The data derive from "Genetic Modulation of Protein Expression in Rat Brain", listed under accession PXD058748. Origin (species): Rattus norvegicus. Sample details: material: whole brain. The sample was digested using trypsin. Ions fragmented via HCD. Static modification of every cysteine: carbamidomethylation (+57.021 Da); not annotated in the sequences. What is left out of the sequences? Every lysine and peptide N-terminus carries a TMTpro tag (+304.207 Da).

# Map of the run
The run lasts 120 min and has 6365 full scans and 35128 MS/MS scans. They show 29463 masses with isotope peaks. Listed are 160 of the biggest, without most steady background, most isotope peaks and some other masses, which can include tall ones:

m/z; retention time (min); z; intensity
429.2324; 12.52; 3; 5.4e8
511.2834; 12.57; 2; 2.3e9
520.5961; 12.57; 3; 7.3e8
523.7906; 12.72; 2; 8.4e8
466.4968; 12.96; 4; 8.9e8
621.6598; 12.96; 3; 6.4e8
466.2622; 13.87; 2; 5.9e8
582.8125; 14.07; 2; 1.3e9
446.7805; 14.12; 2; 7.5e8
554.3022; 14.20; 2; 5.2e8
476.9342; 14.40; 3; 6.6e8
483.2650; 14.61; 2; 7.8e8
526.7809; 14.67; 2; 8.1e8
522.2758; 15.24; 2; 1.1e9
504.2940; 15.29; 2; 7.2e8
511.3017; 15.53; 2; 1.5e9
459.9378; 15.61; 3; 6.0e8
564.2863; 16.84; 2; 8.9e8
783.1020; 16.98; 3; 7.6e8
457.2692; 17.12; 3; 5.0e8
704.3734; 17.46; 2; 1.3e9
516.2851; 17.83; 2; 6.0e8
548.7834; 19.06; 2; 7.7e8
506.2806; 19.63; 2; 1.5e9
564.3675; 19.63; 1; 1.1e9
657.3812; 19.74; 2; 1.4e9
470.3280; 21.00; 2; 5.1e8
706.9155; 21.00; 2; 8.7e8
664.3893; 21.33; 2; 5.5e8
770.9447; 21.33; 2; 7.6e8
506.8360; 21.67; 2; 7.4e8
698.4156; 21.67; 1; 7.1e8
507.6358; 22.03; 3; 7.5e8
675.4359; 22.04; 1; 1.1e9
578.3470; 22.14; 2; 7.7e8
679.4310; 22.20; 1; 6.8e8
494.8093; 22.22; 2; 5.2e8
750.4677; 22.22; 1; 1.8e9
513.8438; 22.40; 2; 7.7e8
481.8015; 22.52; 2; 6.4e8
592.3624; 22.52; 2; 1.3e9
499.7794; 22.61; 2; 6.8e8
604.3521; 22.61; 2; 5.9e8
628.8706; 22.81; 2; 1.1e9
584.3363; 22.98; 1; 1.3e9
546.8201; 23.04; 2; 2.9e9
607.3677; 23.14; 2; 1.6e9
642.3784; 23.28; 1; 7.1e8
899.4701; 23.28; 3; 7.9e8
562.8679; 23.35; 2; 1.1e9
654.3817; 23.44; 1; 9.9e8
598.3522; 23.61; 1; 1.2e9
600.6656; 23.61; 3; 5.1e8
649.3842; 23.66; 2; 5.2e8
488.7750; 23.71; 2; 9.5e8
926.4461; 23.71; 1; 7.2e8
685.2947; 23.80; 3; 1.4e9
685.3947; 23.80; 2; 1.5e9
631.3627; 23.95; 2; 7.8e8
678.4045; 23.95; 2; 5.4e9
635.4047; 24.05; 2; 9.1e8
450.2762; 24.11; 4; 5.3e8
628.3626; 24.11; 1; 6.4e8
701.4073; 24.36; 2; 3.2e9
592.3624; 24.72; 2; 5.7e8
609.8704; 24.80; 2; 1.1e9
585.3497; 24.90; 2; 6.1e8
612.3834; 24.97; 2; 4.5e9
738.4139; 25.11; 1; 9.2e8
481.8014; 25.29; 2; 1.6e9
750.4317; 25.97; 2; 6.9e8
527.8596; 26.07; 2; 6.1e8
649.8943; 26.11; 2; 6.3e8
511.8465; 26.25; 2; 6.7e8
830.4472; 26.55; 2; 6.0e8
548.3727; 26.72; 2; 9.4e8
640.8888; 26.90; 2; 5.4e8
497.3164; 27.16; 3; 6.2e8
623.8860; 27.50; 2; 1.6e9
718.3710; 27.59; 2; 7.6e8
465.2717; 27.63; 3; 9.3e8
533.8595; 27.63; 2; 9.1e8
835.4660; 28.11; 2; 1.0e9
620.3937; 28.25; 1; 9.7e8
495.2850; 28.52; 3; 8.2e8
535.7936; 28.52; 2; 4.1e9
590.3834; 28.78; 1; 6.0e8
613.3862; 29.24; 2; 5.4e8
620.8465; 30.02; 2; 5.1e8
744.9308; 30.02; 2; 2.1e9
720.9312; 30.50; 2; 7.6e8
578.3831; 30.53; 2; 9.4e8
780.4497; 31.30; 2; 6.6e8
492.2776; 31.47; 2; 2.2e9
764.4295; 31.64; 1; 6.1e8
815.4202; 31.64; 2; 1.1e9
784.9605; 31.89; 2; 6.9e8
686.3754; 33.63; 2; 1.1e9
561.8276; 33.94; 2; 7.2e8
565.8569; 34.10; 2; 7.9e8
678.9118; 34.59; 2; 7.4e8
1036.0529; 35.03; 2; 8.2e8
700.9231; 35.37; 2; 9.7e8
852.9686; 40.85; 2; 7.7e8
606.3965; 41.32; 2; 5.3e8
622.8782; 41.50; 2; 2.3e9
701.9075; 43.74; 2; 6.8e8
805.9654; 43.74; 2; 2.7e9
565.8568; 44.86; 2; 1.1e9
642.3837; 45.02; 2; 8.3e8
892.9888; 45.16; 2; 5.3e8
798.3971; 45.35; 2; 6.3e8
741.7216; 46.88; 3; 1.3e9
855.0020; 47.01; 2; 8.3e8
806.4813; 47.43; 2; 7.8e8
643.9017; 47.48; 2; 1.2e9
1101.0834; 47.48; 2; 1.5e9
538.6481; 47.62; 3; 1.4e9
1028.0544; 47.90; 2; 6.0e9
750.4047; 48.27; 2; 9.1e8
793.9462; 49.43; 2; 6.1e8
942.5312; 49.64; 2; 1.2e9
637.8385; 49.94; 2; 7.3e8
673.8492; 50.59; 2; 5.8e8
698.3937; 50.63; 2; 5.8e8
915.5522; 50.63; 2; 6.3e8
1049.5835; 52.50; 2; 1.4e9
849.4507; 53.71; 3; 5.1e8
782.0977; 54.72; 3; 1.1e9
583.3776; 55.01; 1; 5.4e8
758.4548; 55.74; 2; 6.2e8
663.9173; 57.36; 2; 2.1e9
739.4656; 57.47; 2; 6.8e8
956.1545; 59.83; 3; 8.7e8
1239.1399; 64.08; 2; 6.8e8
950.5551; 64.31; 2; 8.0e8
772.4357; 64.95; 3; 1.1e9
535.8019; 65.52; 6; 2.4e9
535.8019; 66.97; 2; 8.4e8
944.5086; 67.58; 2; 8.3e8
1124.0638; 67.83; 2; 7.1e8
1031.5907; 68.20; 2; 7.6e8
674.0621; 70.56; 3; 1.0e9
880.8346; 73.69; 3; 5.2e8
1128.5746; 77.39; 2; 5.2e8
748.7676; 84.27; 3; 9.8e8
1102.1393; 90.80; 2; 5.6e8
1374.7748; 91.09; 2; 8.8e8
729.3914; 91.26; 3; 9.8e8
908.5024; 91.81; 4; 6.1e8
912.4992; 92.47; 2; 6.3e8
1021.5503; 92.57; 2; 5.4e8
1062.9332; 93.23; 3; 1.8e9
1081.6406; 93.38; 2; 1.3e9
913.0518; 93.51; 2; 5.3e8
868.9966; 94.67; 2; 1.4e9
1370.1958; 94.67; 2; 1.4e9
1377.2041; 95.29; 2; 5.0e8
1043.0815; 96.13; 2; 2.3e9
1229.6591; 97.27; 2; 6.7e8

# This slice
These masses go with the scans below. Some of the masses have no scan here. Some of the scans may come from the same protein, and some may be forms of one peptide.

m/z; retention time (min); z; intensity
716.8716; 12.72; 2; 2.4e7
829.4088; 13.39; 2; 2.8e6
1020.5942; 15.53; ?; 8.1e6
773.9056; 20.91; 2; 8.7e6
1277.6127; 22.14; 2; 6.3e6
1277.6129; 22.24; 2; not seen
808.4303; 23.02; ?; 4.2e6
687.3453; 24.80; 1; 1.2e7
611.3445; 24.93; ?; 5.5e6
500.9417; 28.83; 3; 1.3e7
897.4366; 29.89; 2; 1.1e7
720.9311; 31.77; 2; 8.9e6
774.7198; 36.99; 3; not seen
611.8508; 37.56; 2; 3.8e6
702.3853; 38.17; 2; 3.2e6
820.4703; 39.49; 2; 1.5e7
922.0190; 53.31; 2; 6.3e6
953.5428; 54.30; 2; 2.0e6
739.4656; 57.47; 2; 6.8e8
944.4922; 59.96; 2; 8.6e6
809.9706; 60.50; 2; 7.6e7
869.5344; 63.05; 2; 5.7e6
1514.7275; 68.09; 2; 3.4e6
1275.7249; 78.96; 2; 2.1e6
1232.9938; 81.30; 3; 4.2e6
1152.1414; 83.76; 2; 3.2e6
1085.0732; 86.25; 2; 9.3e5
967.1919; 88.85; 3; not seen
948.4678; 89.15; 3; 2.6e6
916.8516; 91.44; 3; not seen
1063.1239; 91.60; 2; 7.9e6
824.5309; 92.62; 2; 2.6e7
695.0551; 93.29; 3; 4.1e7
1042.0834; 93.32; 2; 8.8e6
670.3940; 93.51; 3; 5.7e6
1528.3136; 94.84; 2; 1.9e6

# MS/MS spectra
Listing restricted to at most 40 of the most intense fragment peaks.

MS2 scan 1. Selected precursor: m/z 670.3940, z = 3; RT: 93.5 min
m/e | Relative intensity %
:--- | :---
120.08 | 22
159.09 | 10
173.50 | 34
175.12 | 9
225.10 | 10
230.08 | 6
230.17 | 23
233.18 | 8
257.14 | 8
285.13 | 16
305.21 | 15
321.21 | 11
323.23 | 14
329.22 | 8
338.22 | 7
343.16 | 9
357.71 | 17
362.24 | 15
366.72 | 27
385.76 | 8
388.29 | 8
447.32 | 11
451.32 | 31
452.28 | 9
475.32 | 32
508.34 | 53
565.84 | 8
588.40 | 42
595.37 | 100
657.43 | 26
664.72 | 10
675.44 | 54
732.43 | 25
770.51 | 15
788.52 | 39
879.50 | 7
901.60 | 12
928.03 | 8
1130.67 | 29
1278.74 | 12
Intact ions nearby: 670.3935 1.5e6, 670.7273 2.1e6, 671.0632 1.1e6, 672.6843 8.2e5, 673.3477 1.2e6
Candidate sequences:
- GLLSLLNDFHSGK	high, 99%
Source protein: Coiled-coil domain containing 28A (Ccdc28a, A0A8I5ZQU5)
Peak identities: y1 451.32, y2 508.34, y3 595.37, y4 732.43, y4^2+ 366.72, y5 879.50, b1 362.24, b2 475.32, b3 588.40, b4 675.44, b5 788.52, b6 901.60, b8 1130.67, y4-H2O^2+ 357.71, b4-H2O 657.43, b5-H2O 770.51, a2 447.32, parent-NH3^3+ 664.72, int HS 225.10, int ND 230.08, int FH-CO 257.14, int FH 285.13, int LND 343.16, immonium F 120.08, cleaved tag 305.21

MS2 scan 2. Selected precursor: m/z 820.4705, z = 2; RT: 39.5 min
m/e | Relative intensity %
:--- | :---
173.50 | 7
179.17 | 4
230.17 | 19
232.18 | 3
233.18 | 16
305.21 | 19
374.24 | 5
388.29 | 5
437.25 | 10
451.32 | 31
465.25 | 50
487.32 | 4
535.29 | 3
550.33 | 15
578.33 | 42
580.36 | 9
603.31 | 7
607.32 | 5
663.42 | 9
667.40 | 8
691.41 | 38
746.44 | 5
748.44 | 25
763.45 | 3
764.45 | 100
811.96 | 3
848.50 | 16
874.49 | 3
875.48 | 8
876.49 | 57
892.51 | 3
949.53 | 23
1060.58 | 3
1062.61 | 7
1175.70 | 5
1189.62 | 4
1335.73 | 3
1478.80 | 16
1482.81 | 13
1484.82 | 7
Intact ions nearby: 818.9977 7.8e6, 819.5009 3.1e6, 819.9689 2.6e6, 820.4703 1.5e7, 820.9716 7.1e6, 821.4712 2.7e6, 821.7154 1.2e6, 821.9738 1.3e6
Candidate sequences:
- CLLGQPSEK	high, 99%
Source protein: BTB/POZ domain-containing protein 8 (Btbd8, D4A0X3)
Peak identities: y1 451.32, y2 580.36, y3 667.40, y4 764.45, y5 892.51, y6 949.53, y7 1062.61, y8 1175.70, b1 465.25, b2 578.33, b3 691.41, b4 748.44, b5 876.49, b7 1060.58, b8 1189.62, y4-H2O 746.44, y5-H2O 874.49, y5-NH3 875.48, a1 437.25, a2 550.33, a3 663.42, a5 848.50, parent-NH3^2+ 811.96, cleaved tag 305.21

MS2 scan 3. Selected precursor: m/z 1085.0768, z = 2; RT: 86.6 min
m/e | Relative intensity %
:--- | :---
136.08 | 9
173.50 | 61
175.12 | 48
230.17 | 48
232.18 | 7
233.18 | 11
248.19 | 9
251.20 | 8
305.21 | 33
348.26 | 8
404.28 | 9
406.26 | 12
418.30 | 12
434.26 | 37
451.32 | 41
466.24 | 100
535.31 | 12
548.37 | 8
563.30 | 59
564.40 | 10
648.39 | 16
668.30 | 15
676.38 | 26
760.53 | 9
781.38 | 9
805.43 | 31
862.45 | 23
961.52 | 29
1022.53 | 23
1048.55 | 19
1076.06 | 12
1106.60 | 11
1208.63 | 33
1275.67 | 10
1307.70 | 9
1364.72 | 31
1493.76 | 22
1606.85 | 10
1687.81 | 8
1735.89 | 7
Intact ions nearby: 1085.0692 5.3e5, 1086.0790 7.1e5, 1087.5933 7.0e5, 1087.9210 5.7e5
Candidate sequences:
- EEIEGVSVGAILSDYQR	high, 99%
Source protein: Diphthine--ammonia ligase (Dph6, Q5M9F5)
Peak identities: y1 175.12, y3 466.24, y5 668.30, y6 781.38, y9 1022.53, y11 1208.63, y12 1307.70, y13 1364.72, y14 1493.76, y15 1606.85, y16 1735.89, b1 434.26, b2 563.30, b3 676.38, b4 805.43, b5 862.45, b6 961.52, b7 1048.55, b10 1275.67, a1 406.26, a2 535.31, a3 648.39, parent-H2O^2+ 1076.06, immonium Y 136.08, cleaved tag 305.21

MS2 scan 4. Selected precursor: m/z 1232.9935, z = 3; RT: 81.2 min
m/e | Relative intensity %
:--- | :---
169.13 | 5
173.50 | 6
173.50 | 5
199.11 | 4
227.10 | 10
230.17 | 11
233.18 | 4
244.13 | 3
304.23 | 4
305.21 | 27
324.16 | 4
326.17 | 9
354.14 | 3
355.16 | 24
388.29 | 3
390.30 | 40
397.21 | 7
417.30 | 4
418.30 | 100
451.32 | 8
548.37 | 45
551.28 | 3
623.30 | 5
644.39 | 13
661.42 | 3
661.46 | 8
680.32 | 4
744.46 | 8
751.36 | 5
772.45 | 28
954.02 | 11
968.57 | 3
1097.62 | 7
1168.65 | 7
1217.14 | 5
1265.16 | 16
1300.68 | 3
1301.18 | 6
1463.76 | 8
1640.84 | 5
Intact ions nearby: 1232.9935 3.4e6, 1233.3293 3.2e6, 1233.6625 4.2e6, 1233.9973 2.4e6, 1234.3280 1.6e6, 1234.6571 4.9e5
Candidate sequences:
- LPEQPVEAPPEIADSSMTRPQESLELPK	fairly high, 90%
Source protein: Protein SON (Son, F1MAQ7)
Peak identities: y1 451.32, y2 548.37, y3 661.46, y14^2+ 954.02, y20^2+ 1265.16, y21^2+ 1300.68, b1 418.30, b3 644.39, b4 772.45, b6 968.57, b7 1097.62, b8 1168.65, a1 390.30, a4 744.46, int PE-CO 199.11, int PE 227.10, int PPE 324.16, int PVE 326.17, int PEQ 355.16, int PVEA 397.21, int PEQPV 551.28, int PPEIAD 623.30, int PEQPVE 680.32, cleaved tag 305.21, y21^2+ isotope 1301.18

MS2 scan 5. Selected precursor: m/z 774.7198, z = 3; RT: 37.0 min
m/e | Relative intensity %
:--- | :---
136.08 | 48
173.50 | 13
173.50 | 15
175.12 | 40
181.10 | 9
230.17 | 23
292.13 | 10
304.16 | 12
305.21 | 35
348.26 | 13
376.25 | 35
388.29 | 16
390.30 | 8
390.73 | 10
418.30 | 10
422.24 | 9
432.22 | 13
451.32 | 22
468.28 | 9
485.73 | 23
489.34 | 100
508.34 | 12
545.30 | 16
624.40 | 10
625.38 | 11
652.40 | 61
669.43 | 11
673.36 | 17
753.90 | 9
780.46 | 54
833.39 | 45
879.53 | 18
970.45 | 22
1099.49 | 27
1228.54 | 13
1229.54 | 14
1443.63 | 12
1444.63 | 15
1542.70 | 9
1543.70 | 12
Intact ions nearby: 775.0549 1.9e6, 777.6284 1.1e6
Candidate sequences:
- ALYQVSQEEHCQLQER	high, 99%
Source protein: Coiled-coil domain containing 136 (Ccdc136, D4AAR7)
Peak identities: y1 175.12, y2 304.16, y3 432.22, y4 545.30, y5 673.36, y6 833.39, y7 970.45, y7^2+ 485.73, y8 1099.49, y9 1228.54, y11 1443.63, y12 1542.70, b1 376.25, b2 489.34, b3 652.40, b4 780.46, b5 879.53, a1 348.26, a3 624.40, int YQ 292.13, immonium Y 136.08, cleaved tag 305.21, y9 isotope 1229.54, y11 isotope 1444.63, y12 isotope 1543.70

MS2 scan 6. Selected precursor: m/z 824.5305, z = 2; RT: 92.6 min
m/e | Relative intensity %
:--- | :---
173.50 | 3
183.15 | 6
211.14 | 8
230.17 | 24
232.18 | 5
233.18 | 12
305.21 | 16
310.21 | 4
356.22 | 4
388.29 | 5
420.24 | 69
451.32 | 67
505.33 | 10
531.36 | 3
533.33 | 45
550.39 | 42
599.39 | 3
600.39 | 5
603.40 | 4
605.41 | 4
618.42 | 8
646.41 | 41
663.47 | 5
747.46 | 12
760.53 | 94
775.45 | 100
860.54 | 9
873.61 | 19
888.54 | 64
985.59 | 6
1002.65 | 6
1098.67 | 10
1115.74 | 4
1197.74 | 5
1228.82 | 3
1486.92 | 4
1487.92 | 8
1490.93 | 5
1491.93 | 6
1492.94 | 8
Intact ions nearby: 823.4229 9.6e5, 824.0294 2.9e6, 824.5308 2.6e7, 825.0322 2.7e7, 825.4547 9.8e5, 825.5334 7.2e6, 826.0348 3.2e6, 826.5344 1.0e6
Candidate sequences:
- DLLELPIVK	high, 99%
Source protein: Nuclear pore complex protein Nup98-Nup96 (Nup98, P49793)
Peak identities: y1 451.32, y2 550.39, y3 663.47, y4 760.53, y5 873.61, y6 1002.65, y7 1115.74, y8 1228.82, b1 420.24, b2 533.33, b3 646.41, b4 775.45, b5 888.54, b6 985.59, b7 1098.67, b8 1197.74, a2 505.33, a3 618.42, a4 747.46, a5 860.54, int LP-CO 183.15, int LP 211.14, int PIV 310.21, int LLE 356.22, cleaved tag 305.21

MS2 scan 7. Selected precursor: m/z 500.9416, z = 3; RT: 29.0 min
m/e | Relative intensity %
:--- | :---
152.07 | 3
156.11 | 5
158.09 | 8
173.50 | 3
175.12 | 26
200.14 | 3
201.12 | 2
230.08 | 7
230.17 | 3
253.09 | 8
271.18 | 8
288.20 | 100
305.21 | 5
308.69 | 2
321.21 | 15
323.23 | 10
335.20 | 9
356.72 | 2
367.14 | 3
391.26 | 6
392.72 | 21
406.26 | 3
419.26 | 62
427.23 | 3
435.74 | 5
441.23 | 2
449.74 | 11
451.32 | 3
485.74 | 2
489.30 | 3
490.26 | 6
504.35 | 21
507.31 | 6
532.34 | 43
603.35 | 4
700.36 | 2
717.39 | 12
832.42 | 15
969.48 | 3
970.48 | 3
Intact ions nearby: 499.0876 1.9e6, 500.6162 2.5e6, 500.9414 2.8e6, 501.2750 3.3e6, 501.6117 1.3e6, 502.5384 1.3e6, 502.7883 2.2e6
Candidate sequences:
- NLHDNLSDLR	high, 99%
Source protein: 5-oxoprolinase (Oplah, P97608)
Peak identities: y1 175.12, y2 288.20, y4 490.26, y5 603.35, y6 717.39, y7 832.42, y8 969.48, b1 419.26, b2 532.34, b3^2+ 335.20, b4^2+ 392.72, b5^2+ 449.74, y1-NH3 158.09, y2-NH3 271.18, y6-NH3 700.36, b5-NH3^2+ 441.23, a1 391.26, a2 504.35, int LS 201.12, int DN 230.08, int HD 253.09, int HDN 367.14, cleaved tag 305.21, y8 isotope 970.48

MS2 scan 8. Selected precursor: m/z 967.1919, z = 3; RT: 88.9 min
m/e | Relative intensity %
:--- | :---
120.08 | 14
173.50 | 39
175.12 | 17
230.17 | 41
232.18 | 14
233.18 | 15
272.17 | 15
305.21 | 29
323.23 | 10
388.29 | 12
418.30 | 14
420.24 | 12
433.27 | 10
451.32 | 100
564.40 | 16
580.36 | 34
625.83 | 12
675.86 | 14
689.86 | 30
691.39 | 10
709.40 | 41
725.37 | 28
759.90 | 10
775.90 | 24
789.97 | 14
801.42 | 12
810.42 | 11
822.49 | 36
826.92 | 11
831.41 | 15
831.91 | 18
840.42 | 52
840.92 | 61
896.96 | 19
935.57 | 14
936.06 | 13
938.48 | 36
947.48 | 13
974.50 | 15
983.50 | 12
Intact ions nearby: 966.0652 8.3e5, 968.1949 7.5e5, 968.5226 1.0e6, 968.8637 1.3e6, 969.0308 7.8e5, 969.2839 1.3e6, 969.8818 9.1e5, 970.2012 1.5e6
Candidate sequences:
- QREEFQQQATELTAIIEEK	high, 99%
Source protein: Golgin subfamily A member 1 (Golga1, A6JEW1)
Peak identities: y1 451.32, y2 580.36, y3 709.40, y4 822.49, y5 935.57, b1 433.27, b7^2+ 625.83, b8^2+ 689.86, b9^2+ 725.37, b10^2+ 775.90, b11^2+ 840.42, b12^2+ 896.96, b13^2+ 947.48, y3-H2O 691.39, b11-H2O^2+ 831.41, b13-H2O^2+ 938.48, b14-NH3^2+ 974.50, immonium F 120.08, cleaved tag 305.21, b11-H2O^2+ isotope 831.91, b11^2+ isotope 840.92

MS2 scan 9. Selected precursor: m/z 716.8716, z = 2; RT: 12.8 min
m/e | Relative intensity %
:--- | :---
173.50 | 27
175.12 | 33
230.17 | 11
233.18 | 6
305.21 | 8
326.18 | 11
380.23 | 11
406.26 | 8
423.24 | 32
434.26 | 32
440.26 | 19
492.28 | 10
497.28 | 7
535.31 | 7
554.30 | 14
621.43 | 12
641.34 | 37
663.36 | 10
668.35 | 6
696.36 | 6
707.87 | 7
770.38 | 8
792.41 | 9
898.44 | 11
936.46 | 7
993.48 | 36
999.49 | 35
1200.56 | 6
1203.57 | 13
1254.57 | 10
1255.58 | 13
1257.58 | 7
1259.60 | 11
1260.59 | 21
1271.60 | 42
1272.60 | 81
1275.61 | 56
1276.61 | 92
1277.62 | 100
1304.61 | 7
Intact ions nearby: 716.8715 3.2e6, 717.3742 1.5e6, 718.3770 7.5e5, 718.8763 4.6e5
Candidate sequences:
- ETQESGGPPAR	high, 99%
Source protein: Protein phosphatase 4, regulatory subunit 2 (Ppp4r2, D4A8H5)
Peak identities: y1 175.12, y4 440.26, y5 497.28, y6 554.30, y7 641.34, y8 770.38, y9 898.44, y10 999.49, b1 434.26, b2 535.31, b3 663.36, b4 792.41, b6 936.46, b7 993.48, y3-NH3 326.18, y4-NH3 423.24, a1 406.26, parent-H2O^2+ 707.87, cleaved tag 305.21

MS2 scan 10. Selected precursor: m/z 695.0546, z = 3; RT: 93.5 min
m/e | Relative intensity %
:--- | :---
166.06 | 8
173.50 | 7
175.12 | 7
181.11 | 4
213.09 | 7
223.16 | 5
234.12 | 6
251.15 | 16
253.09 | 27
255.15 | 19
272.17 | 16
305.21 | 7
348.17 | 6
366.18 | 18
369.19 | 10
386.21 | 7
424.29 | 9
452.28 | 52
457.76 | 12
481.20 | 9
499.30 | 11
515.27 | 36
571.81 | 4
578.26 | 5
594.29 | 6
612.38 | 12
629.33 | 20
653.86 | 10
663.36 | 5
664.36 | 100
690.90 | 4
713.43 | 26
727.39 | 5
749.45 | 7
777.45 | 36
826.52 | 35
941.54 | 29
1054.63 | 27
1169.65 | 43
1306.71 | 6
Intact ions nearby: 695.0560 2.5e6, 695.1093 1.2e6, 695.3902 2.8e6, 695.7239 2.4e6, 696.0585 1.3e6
Candidate sequences:
- FPDIHDLDLTLLNPR	high, 99%
Source protein: Chloride channel protein (Clcn6, A6IU39)
Peak identities: y1 175.12, y2 272.17, y3 386.21, y4 499.30, y5 612.38, y6 713.43, y7 826.52, y8 941.54, y9 1054.63, y10 1169.65, y11 1306.71, y11^2+ 653.86, b1 452.28, b3 664.36, b4 777.45, b5^2+ 457.76, b6^2+ 515.27, b7^2+ 571.81, b8^2+ 629.33, y2-NH3 255.15, y3-NH3 369.19, b10-H2O^2+ 727.39, a1 424.29, a4 749.45, int PD 213.09, int IH-CO 223.16, int IH 251.15, int HD 253.09, int DIH 366.18, int DIHD 481.20, int PDIHD 578.26, cleaved tag 305.21

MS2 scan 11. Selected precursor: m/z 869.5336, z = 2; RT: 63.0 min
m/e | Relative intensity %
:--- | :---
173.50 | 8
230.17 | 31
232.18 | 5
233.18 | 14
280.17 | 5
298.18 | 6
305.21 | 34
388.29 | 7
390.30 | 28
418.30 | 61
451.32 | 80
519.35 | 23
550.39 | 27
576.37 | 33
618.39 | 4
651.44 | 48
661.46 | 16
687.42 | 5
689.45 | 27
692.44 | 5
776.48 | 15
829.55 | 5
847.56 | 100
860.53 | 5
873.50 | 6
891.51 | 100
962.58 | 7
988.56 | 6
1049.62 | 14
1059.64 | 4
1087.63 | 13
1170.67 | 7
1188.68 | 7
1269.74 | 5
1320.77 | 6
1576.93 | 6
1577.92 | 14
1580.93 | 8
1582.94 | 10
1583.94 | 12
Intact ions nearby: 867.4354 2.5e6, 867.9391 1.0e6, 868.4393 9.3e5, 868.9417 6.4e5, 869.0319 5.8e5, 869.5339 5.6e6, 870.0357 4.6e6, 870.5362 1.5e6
Candidate sequences:
- LTGISDPVTVK	high, 99%
Source protein: Noelin (Olfm1, Q62609)
Peak identities: y1 451.32, y2 550.39, y3 651.44, y5 847.56, y6 962.58, y7 1049.62, y10 1320.77, b1 418.30, b2 519.35, b3 576.37, b4 689.45, b5 776.48, b6 891.51, b7 988.56, b8 1087.63, b9 1188.68, y5-H2O 829.55, b6-H2O 873.50, b9-H2O 1170.67, b10-H2O 1269.74, a1 390.30, a4 661.46, a8 1059.64, parent-H2O^2+ 860.53, int PVT-H2O 280.17, int PVT 298.18, cleaved tag 305.21

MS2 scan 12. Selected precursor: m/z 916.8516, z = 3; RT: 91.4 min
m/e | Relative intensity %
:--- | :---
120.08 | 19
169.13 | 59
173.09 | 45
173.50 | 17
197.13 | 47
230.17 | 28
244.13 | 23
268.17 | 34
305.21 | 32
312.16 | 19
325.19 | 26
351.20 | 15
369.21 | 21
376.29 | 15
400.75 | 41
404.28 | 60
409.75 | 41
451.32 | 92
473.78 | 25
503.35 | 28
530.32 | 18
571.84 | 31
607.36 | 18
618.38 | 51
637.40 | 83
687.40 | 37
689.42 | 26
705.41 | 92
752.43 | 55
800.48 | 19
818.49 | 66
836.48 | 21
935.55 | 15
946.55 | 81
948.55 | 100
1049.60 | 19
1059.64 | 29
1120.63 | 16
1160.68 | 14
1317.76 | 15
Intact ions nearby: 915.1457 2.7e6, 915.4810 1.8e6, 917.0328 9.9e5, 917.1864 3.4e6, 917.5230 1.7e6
Candidate sequences:
- VVDSLQLTASNPVATPVDWK	high, 99%
Source protein: Peroxiredoxin-6 (Prdx6, O35244)
Peak identities: y1 451.32, y2 637.40, y3 752.43, y5 948.55, y6 1049.60, y7 1120.63, b1 404.28, b2 503.35, b3 618.38, b4 705.41, b5 818.49, b6 946.55, b7 1059.64, b8 1160.68, b4-H2O 687.40, b5-H2O 800.48, a1 376.29, int PV-CO 169.13, int TA 173.09, int PV 197.13, int PVA 268.17, int PVD 312.16, int PVAT 369.21, cleaved tag 305.21

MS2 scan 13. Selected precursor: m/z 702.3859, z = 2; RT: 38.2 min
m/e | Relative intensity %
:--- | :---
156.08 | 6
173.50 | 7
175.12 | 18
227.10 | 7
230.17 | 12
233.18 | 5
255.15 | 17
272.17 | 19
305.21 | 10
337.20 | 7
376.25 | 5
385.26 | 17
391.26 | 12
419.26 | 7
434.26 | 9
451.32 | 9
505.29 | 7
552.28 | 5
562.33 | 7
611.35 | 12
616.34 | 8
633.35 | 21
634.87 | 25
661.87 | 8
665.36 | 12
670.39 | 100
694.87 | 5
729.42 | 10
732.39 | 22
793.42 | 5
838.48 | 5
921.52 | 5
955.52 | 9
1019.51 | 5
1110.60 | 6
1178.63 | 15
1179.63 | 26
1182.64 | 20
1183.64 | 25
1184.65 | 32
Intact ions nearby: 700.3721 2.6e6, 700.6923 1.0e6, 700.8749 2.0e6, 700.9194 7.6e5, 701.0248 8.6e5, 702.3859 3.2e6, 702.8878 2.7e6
Candidate sequences:
- NM[Oxidation]NLPEIPR	high, 99%
Source protein: Adaptor related protein complex 3 subunit sigma 1 (Ap3s1, A0ABK0LFZ5)
Peak identities: y1 175.12, y2 272.17, y3 385.26, y5 611.35, y7 838.48, b1 419.26, b4 793.42, b6 1019.51, y2-NH3 255.15, y8-CH4SO 921.52, b3-CH4SO 616.34, b4-CH4SO 729.42, b6-CH4SO 955.52, a1 391.26, parent-CH4SO^2+ 670.39, cleaved tag 305.21

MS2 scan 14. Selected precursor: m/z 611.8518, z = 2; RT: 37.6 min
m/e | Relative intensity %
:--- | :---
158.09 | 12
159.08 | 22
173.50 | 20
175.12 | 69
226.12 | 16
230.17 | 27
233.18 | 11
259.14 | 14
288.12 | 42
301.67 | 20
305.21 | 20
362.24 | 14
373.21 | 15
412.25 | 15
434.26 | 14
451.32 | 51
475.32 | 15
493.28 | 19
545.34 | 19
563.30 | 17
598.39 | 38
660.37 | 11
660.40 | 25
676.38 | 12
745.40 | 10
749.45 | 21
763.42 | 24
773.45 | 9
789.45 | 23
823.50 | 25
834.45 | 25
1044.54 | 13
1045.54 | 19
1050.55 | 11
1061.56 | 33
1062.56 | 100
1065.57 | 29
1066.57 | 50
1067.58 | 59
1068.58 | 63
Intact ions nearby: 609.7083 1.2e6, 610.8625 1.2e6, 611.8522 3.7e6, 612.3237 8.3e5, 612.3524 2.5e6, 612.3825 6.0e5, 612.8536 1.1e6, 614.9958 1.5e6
Candidate sequences:
- EELSALTR	high, 99%
Source protein: Synemin (Synm, G3V9G5)
Peak identities: y1 175.12, y6 660.40, y7 789.45, b1 434.26, b2 563.30, b3 676.38, b4 763.42, b5 834.45, y1-NH3 158.09, y2-NH3 259.14, b4-H2O 745.40, int SALT 373.21, cleaved tag 305.21

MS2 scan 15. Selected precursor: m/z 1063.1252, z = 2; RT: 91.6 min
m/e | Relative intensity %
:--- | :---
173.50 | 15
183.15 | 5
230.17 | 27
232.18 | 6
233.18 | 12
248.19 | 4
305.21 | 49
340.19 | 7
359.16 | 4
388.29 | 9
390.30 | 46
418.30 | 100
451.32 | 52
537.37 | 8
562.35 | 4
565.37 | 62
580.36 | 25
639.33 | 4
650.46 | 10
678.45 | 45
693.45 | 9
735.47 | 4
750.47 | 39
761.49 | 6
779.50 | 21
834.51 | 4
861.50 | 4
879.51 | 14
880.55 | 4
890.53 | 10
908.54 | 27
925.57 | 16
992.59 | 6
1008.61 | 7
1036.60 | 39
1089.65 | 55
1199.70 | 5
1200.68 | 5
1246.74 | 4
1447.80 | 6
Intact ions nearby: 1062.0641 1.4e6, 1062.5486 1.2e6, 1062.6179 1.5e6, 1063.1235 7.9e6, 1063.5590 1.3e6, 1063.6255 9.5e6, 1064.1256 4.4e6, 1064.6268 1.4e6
Candidate sequences:
- IFLTEQPLEGLEK	high, 99%
Source protein: Dystrophin (Dmd, P11530)
Peak identities: y1 451.32, y2 580.36, y3 693.45, y4 750.47, y5 879.51, y6 992.59, y7 1089.65, y10 1447.80, b1 418.30, b2 565.37, b3 678.45, b4 779.50, b5 908.54, b6 1036.60, b8 1246.74, y2-H2O 562.35, y5-H2O 861.50, y8-H2O 1199.70, y8-NH3 1200.68, b4-H2O 761.49, b5-H2O 890.53, a1 390.30, a2 537.37, a3 650.46, a5 880.55, a6 1008.61, int PLE 340.19, int TEQ 359.16, int PLEGLE 639.33, cleaved tag 305.21

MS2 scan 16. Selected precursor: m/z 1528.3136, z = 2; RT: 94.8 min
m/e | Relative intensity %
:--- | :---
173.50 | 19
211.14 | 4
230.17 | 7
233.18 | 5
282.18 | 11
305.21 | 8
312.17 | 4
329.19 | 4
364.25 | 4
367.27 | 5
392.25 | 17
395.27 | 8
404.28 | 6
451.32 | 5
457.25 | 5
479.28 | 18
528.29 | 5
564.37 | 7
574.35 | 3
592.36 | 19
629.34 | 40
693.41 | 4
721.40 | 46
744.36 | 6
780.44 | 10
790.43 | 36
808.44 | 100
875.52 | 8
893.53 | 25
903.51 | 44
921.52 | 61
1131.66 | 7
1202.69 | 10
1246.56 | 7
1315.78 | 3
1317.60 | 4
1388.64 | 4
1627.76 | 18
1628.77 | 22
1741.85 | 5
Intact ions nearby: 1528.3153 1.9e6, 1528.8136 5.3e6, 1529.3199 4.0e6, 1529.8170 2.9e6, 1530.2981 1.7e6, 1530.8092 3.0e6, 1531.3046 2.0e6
Candidate sequences:
- SSLESIPLALLPAAAAGASTGEDTAGAGPR	high, 99%
Source protein: Exocyst complex component 8 (Exoc8, O54924)
Peak identities: y3 329.19, y5 457.25, y6 528.29, y7 629.34, y8 744.36, y14 1246.56, y15 1317.60, y16 1388.64, y19 1627.76, b1 392.25, b2 479.28, b3 592.36, b4 721.40, b5 808.44, b6 921.52, b8 1131.66, b9 1202.69, b10 1315.78, y3-NH3 312.17, b3-H2O 574.35, b5-H2O 790.43, b6-H2O 903.51, a1 364.25, a3 564.37, a4 693.41, a5 780.44, a6 893.53, int IP 211.14, int PLA 282.18, int IPLA 395.27, cleaved tag 305.21, y19 isotope 1628.77

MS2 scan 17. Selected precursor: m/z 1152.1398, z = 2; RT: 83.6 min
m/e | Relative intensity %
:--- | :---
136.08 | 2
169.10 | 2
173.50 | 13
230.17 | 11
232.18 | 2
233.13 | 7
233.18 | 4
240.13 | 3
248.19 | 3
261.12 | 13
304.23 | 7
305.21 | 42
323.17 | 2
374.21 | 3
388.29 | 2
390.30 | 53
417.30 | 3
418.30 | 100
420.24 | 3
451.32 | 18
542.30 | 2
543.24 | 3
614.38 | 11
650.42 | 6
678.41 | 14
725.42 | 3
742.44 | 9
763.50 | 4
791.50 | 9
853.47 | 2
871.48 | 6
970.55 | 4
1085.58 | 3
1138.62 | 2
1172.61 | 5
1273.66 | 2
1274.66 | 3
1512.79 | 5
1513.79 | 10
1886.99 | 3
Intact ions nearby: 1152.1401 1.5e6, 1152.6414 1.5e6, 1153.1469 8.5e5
Candidate sequences:
- IPYLPAATSDVEQYK	high, 99%
Source protein: Extracellular leucine-rich repeat and fibronectin type III domain containing 1 (Elfn1, D3ZZ44)
Peak identities: y1 451.32, y2 614.38, y3 742.44, y4 871.48, y5 970.55, y6 1085.58, y7 1172.61, y8 1273.66, y11 1512.79, b1 418.30, b3 678.41, b4 791.50, y3-NH3 725.42, y4-H2O 853.47, a1 390.30, a3 650.42, a4 763.50, int PA 169.10, int PY-CO 233.13, int PAA 240.13, int PY 261.12, int PYL 374.21, int PYLPA 542.30, int PAATSD 543.24, immonium Y 136.08, cleaved tag 305.21

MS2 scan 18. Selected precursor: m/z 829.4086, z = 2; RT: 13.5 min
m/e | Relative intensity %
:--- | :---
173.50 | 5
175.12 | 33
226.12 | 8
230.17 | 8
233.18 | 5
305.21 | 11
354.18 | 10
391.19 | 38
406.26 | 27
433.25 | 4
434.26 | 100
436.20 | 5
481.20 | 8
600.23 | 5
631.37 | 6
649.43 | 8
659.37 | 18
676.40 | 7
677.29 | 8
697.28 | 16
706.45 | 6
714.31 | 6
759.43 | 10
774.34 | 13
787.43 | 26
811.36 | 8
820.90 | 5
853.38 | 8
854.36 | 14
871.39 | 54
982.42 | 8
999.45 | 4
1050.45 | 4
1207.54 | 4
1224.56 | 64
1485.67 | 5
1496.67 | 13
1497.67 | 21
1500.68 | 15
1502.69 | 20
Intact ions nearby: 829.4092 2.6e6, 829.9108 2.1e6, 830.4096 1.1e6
Candidate sequences:
- EPQQPPGGGDTDR	high, 99%
Source protein: TIAM Rac1 associated GEF 1 (Tiam1, A0ABK0LCY7)
Peak identities: y1 175.12, y3 391.19, y7 677.29, y8 774.34, y9 871.39, y9^2+ 436.20, y10 999.45, y12 1224.56, b1 434.26, b3 659.37, b4 787.43, y9-H2O 853.38, y9-NH3 854.36, y10-NH3 982.42, y12-NH3 1207.54, a1 406.26, a3 631.37, a4 759.43, parent-NH3^2+ 820.90, int PQ 226.12, int PQQ 354.18, int PPGGGD 481.20, cleaved tag 305.21

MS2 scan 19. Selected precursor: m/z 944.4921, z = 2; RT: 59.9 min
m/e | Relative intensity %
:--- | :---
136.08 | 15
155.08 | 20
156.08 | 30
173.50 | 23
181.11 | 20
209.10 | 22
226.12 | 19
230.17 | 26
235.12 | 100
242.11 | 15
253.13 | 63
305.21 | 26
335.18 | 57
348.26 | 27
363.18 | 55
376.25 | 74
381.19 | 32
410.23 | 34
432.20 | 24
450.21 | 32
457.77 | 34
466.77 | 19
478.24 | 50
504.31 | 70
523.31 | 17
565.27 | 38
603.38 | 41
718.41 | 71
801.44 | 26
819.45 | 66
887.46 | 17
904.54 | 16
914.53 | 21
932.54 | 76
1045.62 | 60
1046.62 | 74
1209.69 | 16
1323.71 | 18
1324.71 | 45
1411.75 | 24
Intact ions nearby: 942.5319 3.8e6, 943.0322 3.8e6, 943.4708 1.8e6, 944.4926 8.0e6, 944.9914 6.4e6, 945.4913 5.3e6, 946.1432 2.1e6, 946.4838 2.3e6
Candidate sequences:
- AQVDTLLYDSPGAHP	high, 99%
Source protein: Spermatogenesis-associated protein 2 PUB-like domain-containing protein (Spata2L, A6IZX2)
Peak identities: y2 253.13, y4 381.19, y5 478.24, y6 565.27, b1 376.25, b2 504.31, b3 603.38, b4 718.41, b5 819.45, b6 932.54, b7 1045.62, b9 1323.71, y2-H2O 235.12, y4-H2O 363.18, b5-H2O 801.44, b6-H2O 914.53, a1 348.26, a6 904.54, int PG 155.08, int AH-CO 181.11, int AH 209.10, int PGA 226.12, int SPG 242.11, immonium Y 136.08, cleaved tag 305.21, b7 isotope 1046.62

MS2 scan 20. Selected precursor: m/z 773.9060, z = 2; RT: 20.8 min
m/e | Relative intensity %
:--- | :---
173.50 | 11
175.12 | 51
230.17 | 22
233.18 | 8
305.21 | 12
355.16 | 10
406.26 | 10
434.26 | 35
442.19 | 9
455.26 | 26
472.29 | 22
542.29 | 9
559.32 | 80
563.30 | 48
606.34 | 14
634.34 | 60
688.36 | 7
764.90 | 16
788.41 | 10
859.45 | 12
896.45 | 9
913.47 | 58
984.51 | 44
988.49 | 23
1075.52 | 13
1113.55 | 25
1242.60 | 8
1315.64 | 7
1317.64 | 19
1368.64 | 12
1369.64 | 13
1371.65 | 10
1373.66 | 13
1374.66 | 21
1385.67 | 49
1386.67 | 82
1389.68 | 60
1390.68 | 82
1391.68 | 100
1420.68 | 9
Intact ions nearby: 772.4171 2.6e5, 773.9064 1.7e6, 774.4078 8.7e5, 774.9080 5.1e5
Candidate sequences:
- EEAPGAESPSLR	high, 99%
Source protein: Transmembrane and ubiquitin-like domain-containing protein 1 (Tmub1, Q53AQ4)
Peak identities: y1 175.12, y4 472.29, y5 559.32, y6 688.36, y9 913.47, y10 984.51, y11 1113.55, b1 434.26, b2 563.30, b3 634.34, b5 788.41, b6 859.45, b7 988.49, b8 1075.52, y4-NH3 455.26, y5-NH3 542.29, y9-NH3 896.45, a1 406.26, a3 606.34, parent-H2O^2+ 764.90, int EAPG 355.16, int PGAES 442.19, cleaved tag 305.21

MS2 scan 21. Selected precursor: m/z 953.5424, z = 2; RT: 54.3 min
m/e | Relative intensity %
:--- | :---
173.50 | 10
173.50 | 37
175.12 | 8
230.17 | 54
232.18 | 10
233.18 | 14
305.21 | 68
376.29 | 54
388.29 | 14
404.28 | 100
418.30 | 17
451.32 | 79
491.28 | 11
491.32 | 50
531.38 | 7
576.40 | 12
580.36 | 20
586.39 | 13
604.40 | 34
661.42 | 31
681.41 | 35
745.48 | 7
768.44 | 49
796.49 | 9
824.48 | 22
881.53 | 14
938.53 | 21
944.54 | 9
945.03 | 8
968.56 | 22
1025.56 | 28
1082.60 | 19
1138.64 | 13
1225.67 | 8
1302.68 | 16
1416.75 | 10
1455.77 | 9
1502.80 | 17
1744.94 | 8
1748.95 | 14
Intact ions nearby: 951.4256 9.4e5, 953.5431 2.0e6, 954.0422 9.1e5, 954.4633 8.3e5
Candidate sequences:
- VSLGYNSLSTEK	high, 99%
Source protein: TLC domain containing 4 (Tlcd4, D4AAE5)
Peak identities: y1 451.32, y2 580.36, y3 681.41, y4 768.44, y5 881.53, y6 968.56, y7 1082.60, y9 1302.68, y11 1502.80, b1 404.28, b2 491.32, b3 604.40, b4 661.42, b5 824.48, b6 938.53, b7 1025.56, b8 1138.64, b9 1225.67, b11 1455.77, b3-H2O 586.39, a1 376.29, a3 576.40, a5 796.49, parent-H2O^2+ 944.54, parent-NH3^2+ 945.03, cleaved tag 305.21

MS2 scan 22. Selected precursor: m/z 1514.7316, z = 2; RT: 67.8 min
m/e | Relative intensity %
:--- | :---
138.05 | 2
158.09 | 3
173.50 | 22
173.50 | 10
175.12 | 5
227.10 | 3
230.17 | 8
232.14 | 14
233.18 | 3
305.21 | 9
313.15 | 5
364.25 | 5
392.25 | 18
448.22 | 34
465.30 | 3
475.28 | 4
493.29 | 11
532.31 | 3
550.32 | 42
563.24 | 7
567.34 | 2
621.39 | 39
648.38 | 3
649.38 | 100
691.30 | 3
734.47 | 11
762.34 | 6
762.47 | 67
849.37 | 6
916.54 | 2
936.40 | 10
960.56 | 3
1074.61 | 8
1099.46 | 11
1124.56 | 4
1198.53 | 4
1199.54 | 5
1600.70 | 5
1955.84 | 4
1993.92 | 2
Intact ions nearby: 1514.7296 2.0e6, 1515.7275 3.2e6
Candidate sequences:
- STGVLPTNPEESWQVYSSAQDSEGR	high, 99%
Source protein: Noelin (Olfm1, Q62609)
Peak identities: y1 175.12, y2 232.14, y4 448.22, y5 563.24, y6 691.30, y7 762.34, y8 849.37, y9 936.40, y10 1099.46, y11 1198.53, b1 392.25, b2 493.29, b3 550.32, b4 649.38, b5 762.47, b7 960.56, b8 1074.61, y1-NH3 158.09, b2-H2O 475.28, b3-H2O 532.31, a1 364.25, a2 465.30, a4 621.39, a5 734.47, int PE 227.10, int PTN 313.15, cleaved tag 305.21, y11 isotope 1199.54

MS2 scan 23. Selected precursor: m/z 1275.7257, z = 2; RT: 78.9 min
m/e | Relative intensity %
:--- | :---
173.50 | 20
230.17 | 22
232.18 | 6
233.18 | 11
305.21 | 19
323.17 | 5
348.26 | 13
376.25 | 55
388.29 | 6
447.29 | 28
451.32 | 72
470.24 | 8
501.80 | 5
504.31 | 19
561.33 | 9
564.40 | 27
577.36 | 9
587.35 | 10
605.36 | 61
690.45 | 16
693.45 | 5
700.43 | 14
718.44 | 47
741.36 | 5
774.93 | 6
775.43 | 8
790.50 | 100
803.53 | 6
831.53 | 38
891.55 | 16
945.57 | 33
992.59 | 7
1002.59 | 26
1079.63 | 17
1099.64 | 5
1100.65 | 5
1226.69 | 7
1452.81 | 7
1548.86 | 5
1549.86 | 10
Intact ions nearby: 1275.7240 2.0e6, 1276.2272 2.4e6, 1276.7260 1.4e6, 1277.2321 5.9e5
Candidate sequences:
- AAGTLLNGPPQFSTTPEIK	high, 99%
Source protein: CCR4-NOT transcription complex, subunit 3 (Cnot3, D3ZUV9)
Peak identities: y1 451.32, y2 564.40, y3 693.45, y4 790.50, y5 891.55, y6 992.59, y7 1079.63, y8 1226.69, y11 1548.86, y11^2+ 774.93, b1 376.25, b2 447.29, b3 504.31, b4 605.36, b5 718.44, b6 831.53, b7 945.57, b8 1002.59, b9 1099.64, b4-H2O 587.35, b5-H2O 700.43, a1 348.26, a4 577.36, a5 690.45, a6 803.53, int PPQ 323.17, int PPQF 470.24, cleaved tag 305.21, y11^2+ isotope 775.43, b9 isotope 1100.65

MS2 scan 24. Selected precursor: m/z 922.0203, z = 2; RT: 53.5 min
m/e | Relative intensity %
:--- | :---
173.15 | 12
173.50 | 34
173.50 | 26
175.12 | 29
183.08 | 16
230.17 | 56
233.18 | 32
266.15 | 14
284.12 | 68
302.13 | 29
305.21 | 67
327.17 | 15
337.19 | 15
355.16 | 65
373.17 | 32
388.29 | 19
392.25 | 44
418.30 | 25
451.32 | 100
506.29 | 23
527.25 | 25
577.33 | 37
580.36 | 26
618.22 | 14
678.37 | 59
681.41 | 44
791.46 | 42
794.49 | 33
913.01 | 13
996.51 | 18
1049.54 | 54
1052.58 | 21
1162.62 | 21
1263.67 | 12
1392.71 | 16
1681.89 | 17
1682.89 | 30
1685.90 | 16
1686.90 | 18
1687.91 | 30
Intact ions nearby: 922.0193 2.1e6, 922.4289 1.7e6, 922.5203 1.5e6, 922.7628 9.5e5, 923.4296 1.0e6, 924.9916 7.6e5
Candidate sequences:
- SGGATIEELTEK	high, 99%
Source protein: Protein SON (Son, F1MAQ7)
Peak identities: y1 451.32, y2 580.36, y3 681.41, y4 794.49, y6 1052.58, b1 392.25, b3 506.29, b4 577.33, b5 678.37, b6 791.46, b8 1049.54, b9 1162.62, b10 1263.67, b11 1392.71, parent-H2O^2+ 913.01, cleaved tag 305.21

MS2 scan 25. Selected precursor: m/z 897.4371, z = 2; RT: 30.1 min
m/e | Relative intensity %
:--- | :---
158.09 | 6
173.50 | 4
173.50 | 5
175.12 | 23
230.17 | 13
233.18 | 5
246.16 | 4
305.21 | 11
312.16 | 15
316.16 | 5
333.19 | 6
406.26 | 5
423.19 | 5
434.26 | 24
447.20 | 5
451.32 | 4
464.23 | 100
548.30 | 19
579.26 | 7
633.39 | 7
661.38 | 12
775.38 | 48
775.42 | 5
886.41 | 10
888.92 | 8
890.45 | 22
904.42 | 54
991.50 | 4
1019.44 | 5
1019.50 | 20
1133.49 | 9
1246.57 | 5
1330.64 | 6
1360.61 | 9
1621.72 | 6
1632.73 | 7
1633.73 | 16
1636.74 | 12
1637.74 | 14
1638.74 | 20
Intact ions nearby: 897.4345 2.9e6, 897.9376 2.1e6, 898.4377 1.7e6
Candidate sequences:
- ENINDEPVDMSAR	high, 99%
Source protein: GATA zinc finger domain containing 2B (Gatad2b, A0A0G2JZR6)
Peak identities: y1 175.12, y2 246.16, y3 333.19, y4 464.23, y5 579.26, y7 775.38, y8 904.42, y9 1019.44, y10 1133.49, y11 1246.57, y12 1360.61, b1 434.26, b2 548.30, b3 661.38, b4 775.42, b5 890.45, b6 1019.50, b9 1330.64, y1-NH3 158.09, y3-NH3 316.16, y4-NH3 447.20, y8-H2O 886.41, a1 406.26, a3 633.39, a6 991.50, parent-NH3^2+ 888.92, int PVD 312.16, cleaved tag 305.21

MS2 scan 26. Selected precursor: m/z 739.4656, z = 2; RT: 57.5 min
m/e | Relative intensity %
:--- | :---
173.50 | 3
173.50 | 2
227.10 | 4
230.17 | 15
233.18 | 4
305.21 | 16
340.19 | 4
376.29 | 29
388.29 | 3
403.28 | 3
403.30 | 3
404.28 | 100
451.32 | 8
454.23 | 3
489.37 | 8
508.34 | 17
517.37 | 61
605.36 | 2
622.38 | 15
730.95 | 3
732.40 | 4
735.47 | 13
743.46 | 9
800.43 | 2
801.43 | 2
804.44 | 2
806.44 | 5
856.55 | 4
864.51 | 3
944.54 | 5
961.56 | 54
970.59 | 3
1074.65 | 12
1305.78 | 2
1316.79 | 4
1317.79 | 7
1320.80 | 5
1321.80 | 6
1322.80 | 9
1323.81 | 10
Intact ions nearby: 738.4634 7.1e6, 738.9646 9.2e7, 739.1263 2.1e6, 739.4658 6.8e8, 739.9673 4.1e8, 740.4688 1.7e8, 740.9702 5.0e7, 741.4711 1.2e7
Candidate sequences:
- VIPELNGK	high, 99%
Source protein: Glyceraldehyde-3-phosphate dehydrogenase (Gapdh, P04797) (or a close relative)
Peak identities: y1 451.32, y2 508.34, y3 622.38, y4 735.47, y5 864.51, y6 961.56, y7 1074.65, b1 404.28, b2 517.37, b4 743.46, b5 856.55, b6 970.59, y3-NH3 605.36, y6-NH3 944.54, a1 376.29, a2 489.37, parent-NH3^2+ 730.95, int PE 227.10, int IPE 340.19, int PELN 454.23, cleaved tag 305.21

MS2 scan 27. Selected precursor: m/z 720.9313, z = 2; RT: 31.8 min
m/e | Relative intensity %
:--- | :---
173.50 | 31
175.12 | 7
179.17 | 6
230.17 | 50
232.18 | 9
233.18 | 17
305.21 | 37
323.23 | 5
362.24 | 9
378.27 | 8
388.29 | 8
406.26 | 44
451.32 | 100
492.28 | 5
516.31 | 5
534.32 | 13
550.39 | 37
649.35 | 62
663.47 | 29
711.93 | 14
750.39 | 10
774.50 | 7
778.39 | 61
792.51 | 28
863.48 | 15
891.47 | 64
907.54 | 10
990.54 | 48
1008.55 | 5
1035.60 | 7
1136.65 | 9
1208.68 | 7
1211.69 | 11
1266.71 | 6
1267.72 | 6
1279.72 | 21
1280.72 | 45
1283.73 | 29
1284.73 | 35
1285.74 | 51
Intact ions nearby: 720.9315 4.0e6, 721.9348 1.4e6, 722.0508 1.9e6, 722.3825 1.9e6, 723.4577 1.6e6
Candidate sequences:
- TQDELVK	high, 99%
Source protein: Erythrocyte membrane protein band 4.1-like 3 (Epb41l3, A6KF70)
Peak identities: y1 451.32, y2 550.39, y3 663.47, y4 792.51, y5 907.54, y6 1035.60, b1 406.26, b2 534.32, b3 649.35, b4 778.39, b5 891.47, b6 990.54, y4-H2O 774.50, b2-H2O 516.31, a1 378.27, a4 750.39, a5 863.48, parent-H2O^2+ 711.93, cleaved tag 305.21

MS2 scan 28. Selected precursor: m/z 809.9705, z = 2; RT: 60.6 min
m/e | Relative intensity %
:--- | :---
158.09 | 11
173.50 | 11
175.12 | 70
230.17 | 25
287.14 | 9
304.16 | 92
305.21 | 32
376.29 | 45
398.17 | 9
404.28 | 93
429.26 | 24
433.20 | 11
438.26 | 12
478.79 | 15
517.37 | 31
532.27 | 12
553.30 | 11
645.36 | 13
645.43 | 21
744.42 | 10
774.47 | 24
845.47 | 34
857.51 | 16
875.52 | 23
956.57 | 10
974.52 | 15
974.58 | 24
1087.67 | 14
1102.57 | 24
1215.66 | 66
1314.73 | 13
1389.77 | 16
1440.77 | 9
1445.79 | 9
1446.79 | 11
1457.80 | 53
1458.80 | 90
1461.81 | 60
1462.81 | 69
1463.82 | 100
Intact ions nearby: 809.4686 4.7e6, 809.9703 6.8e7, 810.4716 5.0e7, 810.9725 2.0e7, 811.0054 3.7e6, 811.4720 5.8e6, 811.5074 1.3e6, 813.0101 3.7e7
Candidate sequences:
- VLQETVLVEER	high, 99%
Source protein: Erythrocyte membrane protein band 4.1-like 3 (Epb41l3, A6KF70)
Peak identities: y1 175.12, y2 304.16, y3 433.20, y4 532.27, y5 645.36, y6 744.42, y7 845.47, y8 974.52, y9 1102.57, y10 1215.66, b1 404.28, b2 517.37, b3 645.43, b4 774.47, b5 875.52, b6 974.58, b7 1087.67, y1-NH3 158.09, y2-NH3 287.14, b5-H2O 857.51, b6-H2O 956.57, a1 376.29, cleaved tag 305.21

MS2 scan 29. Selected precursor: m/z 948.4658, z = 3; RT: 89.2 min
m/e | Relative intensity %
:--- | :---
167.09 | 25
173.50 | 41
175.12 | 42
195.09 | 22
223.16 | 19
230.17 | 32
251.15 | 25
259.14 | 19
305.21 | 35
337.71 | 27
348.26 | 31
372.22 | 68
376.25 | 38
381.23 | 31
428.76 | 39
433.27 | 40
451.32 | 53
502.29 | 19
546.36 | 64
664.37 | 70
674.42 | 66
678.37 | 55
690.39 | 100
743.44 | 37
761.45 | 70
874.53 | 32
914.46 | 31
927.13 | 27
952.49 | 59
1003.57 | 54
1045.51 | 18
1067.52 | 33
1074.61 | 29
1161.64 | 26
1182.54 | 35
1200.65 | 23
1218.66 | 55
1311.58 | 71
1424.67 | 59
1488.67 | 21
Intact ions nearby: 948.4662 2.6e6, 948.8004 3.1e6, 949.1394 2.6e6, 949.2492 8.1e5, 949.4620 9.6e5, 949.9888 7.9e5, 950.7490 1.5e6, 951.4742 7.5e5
Candidate sequences:
- AGLQSLEASGHLEDDFDM[Oxidation]FALTR	high, 99%
Source protein: Target of myb1 homolog (Chicken), isoform CRA_a (Tom1, A6JY95)
Peak identities: y1 175.12, y12 1488.67, b1 376.25, b2 433.27, b3 546.36, b4 674.42, b5 761.45, b6 874.53, b7 1003.57, b8 1074.61, b9 1161.64, b10 1218.66, b11^2+ 678.37, b15^2+ 914.46, b17^2+ 1045.51, y2-NH3 259.14, y3-NH3 372.22, y6-CH4SO 690.39, y8-CH4SO 952.49, y9-CH4SO 1067.52, y10-CH4SO 1182.54, y11-CH4SO 1311.58, y12-CH4SO 1424.67, b5-H2O 743.44, b10-H2O 1200.65, a1 348.26, parent-CH4SO^3+ 927.13, int GH-CO 167.09, int GH 195.09, int HL-CO 223.16, int HL 251.15, cleaved tag 305.21

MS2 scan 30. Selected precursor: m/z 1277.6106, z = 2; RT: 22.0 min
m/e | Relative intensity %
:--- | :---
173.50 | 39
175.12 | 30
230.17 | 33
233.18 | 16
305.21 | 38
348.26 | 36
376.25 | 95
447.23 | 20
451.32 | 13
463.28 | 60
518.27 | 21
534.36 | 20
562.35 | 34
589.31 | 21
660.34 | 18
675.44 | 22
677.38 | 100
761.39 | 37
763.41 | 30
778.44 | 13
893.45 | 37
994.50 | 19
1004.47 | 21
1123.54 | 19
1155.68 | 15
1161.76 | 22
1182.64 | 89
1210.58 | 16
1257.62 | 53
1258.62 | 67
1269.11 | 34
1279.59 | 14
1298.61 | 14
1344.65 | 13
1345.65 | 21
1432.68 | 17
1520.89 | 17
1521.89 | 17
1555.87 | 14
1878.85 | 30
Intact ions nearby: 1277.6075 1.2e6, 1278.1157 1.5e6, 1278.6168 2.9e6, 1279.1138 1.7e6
Candidate sequences:
- ASVDSETESSPGVNETAAASGQR	high, 99%
Source protein: mRNA cap guanine-N(7) methyltransferase (Rnmt, Q5U2U7)
Peak identities: y1 175.12, y4 447.23, y5 518.27, y6 589.31, y7 660.34, y8 761.39, y10 1004.47, y13 1257.62, y14 1344.65, b1 376.25, b2 463.28, b3 562.35, b4 677.38, b6 893.45, b7 994.50, b8 1123.54, b9 1210.58, b10-H2O 1279.59, a1 348.26, a3 534.36, parent-NH3^2+ 1269.11, cleaved tag 305.21, y13 isotope 1258.62

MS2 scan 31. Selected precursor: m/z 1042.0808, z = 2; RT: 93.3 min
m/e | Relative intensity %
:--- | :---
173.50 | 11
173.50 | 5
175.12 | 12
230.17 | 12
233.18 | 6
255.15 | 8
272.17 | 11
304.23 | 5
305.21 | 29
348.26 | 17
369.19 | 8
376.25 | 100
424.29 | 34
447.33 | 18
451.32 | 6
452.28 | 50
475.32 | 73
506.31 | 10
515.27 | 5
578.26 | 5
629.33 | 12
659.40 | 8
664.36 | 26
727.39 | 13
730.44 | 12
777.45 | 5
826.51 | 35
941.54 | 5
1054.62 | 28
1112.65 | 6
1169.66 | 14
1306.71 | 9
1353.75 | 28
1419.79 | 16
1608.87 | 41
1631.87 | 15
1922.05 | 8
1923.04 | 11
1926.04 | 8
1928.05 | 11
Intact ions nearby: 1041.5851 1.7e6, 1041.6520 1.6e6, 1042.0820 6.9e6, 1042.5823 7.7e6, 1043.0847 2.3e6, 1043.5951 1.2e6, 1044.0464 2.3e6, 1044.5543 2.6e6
Same neutral mass as scan 10, in a different charge state and at about the same time. Recurring here: that scan's b8^2+, y1, y2, y7, y8, y9, y10 and y11.
Candidate sequences:
- FPDIHDLDLTLLNPR	high, 99%
Source protein: Chloride channel protein (Clcn6, A6IU39)
Peak identities: y1 175.12, y2 272.17, y7 826.51, y8 941.54, y9 1054.62, y10 1169.66, y11 1306.71, y12 1419.79, y14 1631.87, b1 452.28, b3 664.36, b4 777.45, b8^2+ 629.33, y2-NH3 255.15, y3-NH3 369.19, b10-H2O^2+ 727.39, a1 424.29, int PDIHD 578.26, cleaved tag 305.21
Probable second peptide in the scan: AVPSAPSGPGPLLEFALR (2+), giving b2 475.32, y4 506.31, b4 659.40, b5 730.44, y10 1112.65, y13 1353.75, y16 1608.87

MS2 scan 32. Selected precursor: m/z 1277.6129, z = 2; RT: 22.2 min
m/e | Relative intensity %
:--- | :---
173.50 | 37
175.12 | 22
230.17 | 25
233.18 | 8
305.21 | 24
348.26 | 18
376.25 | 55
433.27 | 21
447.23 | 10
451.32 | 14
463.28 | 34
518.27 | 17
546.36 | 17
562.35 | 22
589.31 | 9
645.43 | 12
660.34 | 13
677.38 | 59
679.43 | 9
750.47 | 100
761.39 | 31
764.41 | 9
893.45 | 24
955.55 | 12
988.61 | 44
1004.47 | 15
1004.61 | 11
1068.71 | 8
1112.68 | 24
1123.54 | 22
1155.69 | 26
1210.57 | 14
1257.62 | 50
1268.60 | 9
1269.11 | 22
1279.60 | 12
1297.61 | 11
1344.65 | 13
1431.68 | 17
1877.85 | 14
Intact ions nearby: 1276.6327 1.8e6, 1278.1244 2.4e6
Same precursor as scan 30 and at about the same time. The peaks in common include scan 30's y4, y5, y6, y7, y8, y10, y13 and y14.
Candidate sequences:
- ASVDSETESSPGVNETAAASGQR	high, 99%
Source protein: mRNA cap guanine-N(7) methyltransferase (Rnmt, Q5U2U7)
Peak identities: y1 175.12, y4 447.23, y5 518.27, y6 589.31, y7 660.34, y8 761.39, y10 1004.47, y13 1257.62, y14 1344.65, y15 1431.68, y19 1877.85, b1 376.25, b2 463.28, b3 562.35, b4 677.38, b5 764.41, b6 893.45, b8 1123.54, b9 1210.57, b10 1297.61, b10-H2O 1279.60, a1 348.26, parent-H2O^2+ 1268.60, parent-NH3^2+ 1269.11, cleaved tag 305.21

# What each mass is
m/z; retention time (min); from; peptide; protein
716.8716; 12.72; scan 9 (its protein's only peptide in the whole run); ETQESGGPPAR; Ppp4r2 (rests on one peptide)
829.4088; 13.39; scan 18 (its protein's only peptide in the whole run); EPQQPPGGGDTDR; Tiam1 (rests on one peptide)
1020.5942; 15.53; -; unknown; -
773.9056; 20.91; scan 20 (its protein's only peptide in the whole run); EEAPGAESPSLR; Tmub1 (rests on one peptide)
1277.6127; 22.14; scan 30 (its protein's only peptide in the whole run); ASVDSETESSPGVNETAAASGQR; Rnmt (rests on one peptide)
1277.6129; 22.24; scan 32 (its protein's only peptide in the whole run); ASVDSETESSPGVNETAAASGQR; Rnmt (rests on one peptide)
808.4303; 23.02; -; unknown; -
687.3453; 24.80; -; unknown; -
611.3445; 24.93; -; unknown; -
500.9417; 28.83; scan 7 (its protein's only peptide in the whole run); NLHDNLSDLR; Oplah (rests on one peptide)
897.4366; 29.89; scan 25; ENINDEPVDMSAR; Gatad2b
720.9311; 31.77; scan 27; TQDELVK; Epb41l3
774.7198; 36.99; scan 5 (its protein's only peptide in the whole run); ALYQVSQEEHCQLQER; Ccdc136 (rests on one peptide)
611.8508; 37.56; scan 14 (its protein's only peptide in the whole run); EELSALTR; Synm (rests on one peptide)
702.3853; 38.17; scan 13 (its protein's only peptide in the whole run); NM[Oxidation]NLPEIPR; Ap3s1 (rests on one peptide)
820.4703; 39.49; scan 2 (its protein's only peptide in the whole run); CLLGQPSEK; Btbd8 (rests on one peptide)
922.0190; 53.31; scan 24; SGGATIEELTEK; Son
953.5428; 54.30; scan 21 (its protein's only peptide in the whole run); VSLGYNSLSTEK; Tlcd4 (rests on one peptide)
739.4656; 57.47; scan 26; VIPELNGK; Gapdh (or a close relative)
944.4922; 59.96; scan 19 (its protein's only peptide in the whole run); AQVDTLLYDSPGAHP; Spata2L (rests on one peptide)
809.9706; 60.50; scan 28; VLQETVLVEER; Epb41l3
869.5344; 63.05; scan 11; LTGISDPVTVK; Olfm1
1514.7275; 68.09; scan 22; STGVLPTNPEESWQVYSSAQDSEGR; Olfm1
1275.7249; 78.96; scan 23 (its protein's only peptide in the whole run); AAGTLLNGPPQFSTTPEIK; Cnot3 (rests on one peptide)
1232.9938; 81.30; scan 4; LPEQPVEAPPEIADSSMTRPQESLELPK; Son
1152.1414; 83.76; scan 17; IPYLPAATSDVEQYK; Elfn1
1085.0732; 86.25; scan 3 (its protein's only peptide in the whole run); EEIEGVSVGAILSDYQR; Dph6 (rests on one peptide)
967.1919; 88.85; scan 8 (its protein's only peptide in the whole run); QREEFQQQATELTAIIEEK; Golga1 (rests on one peptide)
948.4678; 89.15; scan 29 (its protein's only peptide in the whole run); AGLQSLEASGHLEDDFDM[Oxidation]FALTR; Tom1 (rests on one peptide)
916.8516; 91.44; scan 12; VVDSLQLTASNPVATPVDWK; Prdx6
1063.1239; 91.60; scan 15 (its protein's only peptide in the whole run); IFLTEQPLEGLEK; Dmd (rests on one peptide)
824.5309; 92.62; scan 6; DLLELPIVK; Nup98
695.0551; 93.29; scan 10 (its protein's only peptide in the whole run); FPDIHDLDLTLLNPR; Clcn6 (rests on one peptide)
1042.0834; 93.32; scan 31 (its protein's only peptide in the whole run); FPDIHDLDLTLLNPR; Clcn6 (rests on one peptide)
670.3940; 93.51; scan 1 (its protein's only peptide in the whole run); GLLSLLNDFHSGK; Ccdc28a (rests on one peptide)
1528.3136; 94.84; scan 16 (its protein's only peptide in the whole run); SSLESIPLALLPAAAAGASTGEDTAGAGPR; Exoc8 (rests on one peptide)

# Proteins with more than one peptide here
- Scans 4 and 24: 2 peptides of Protein SON (Son, F1MAQ7). These scans cover residues 336-363 and 2117-2128 of its 2446 residues.
- Scans 11 and 22: 2 peptides of Noelin (Olfm1, Q62609). These scans cover residues 48-72 and 230-240 of its 485 residues.
- Scans 27 and 28: 2 peptides of Erythrocyte membrane protein band 4.1-like 3 (Epb41l3, A6KF70). These scans cover residues 740-746 and 867-877 of its 1105 residues.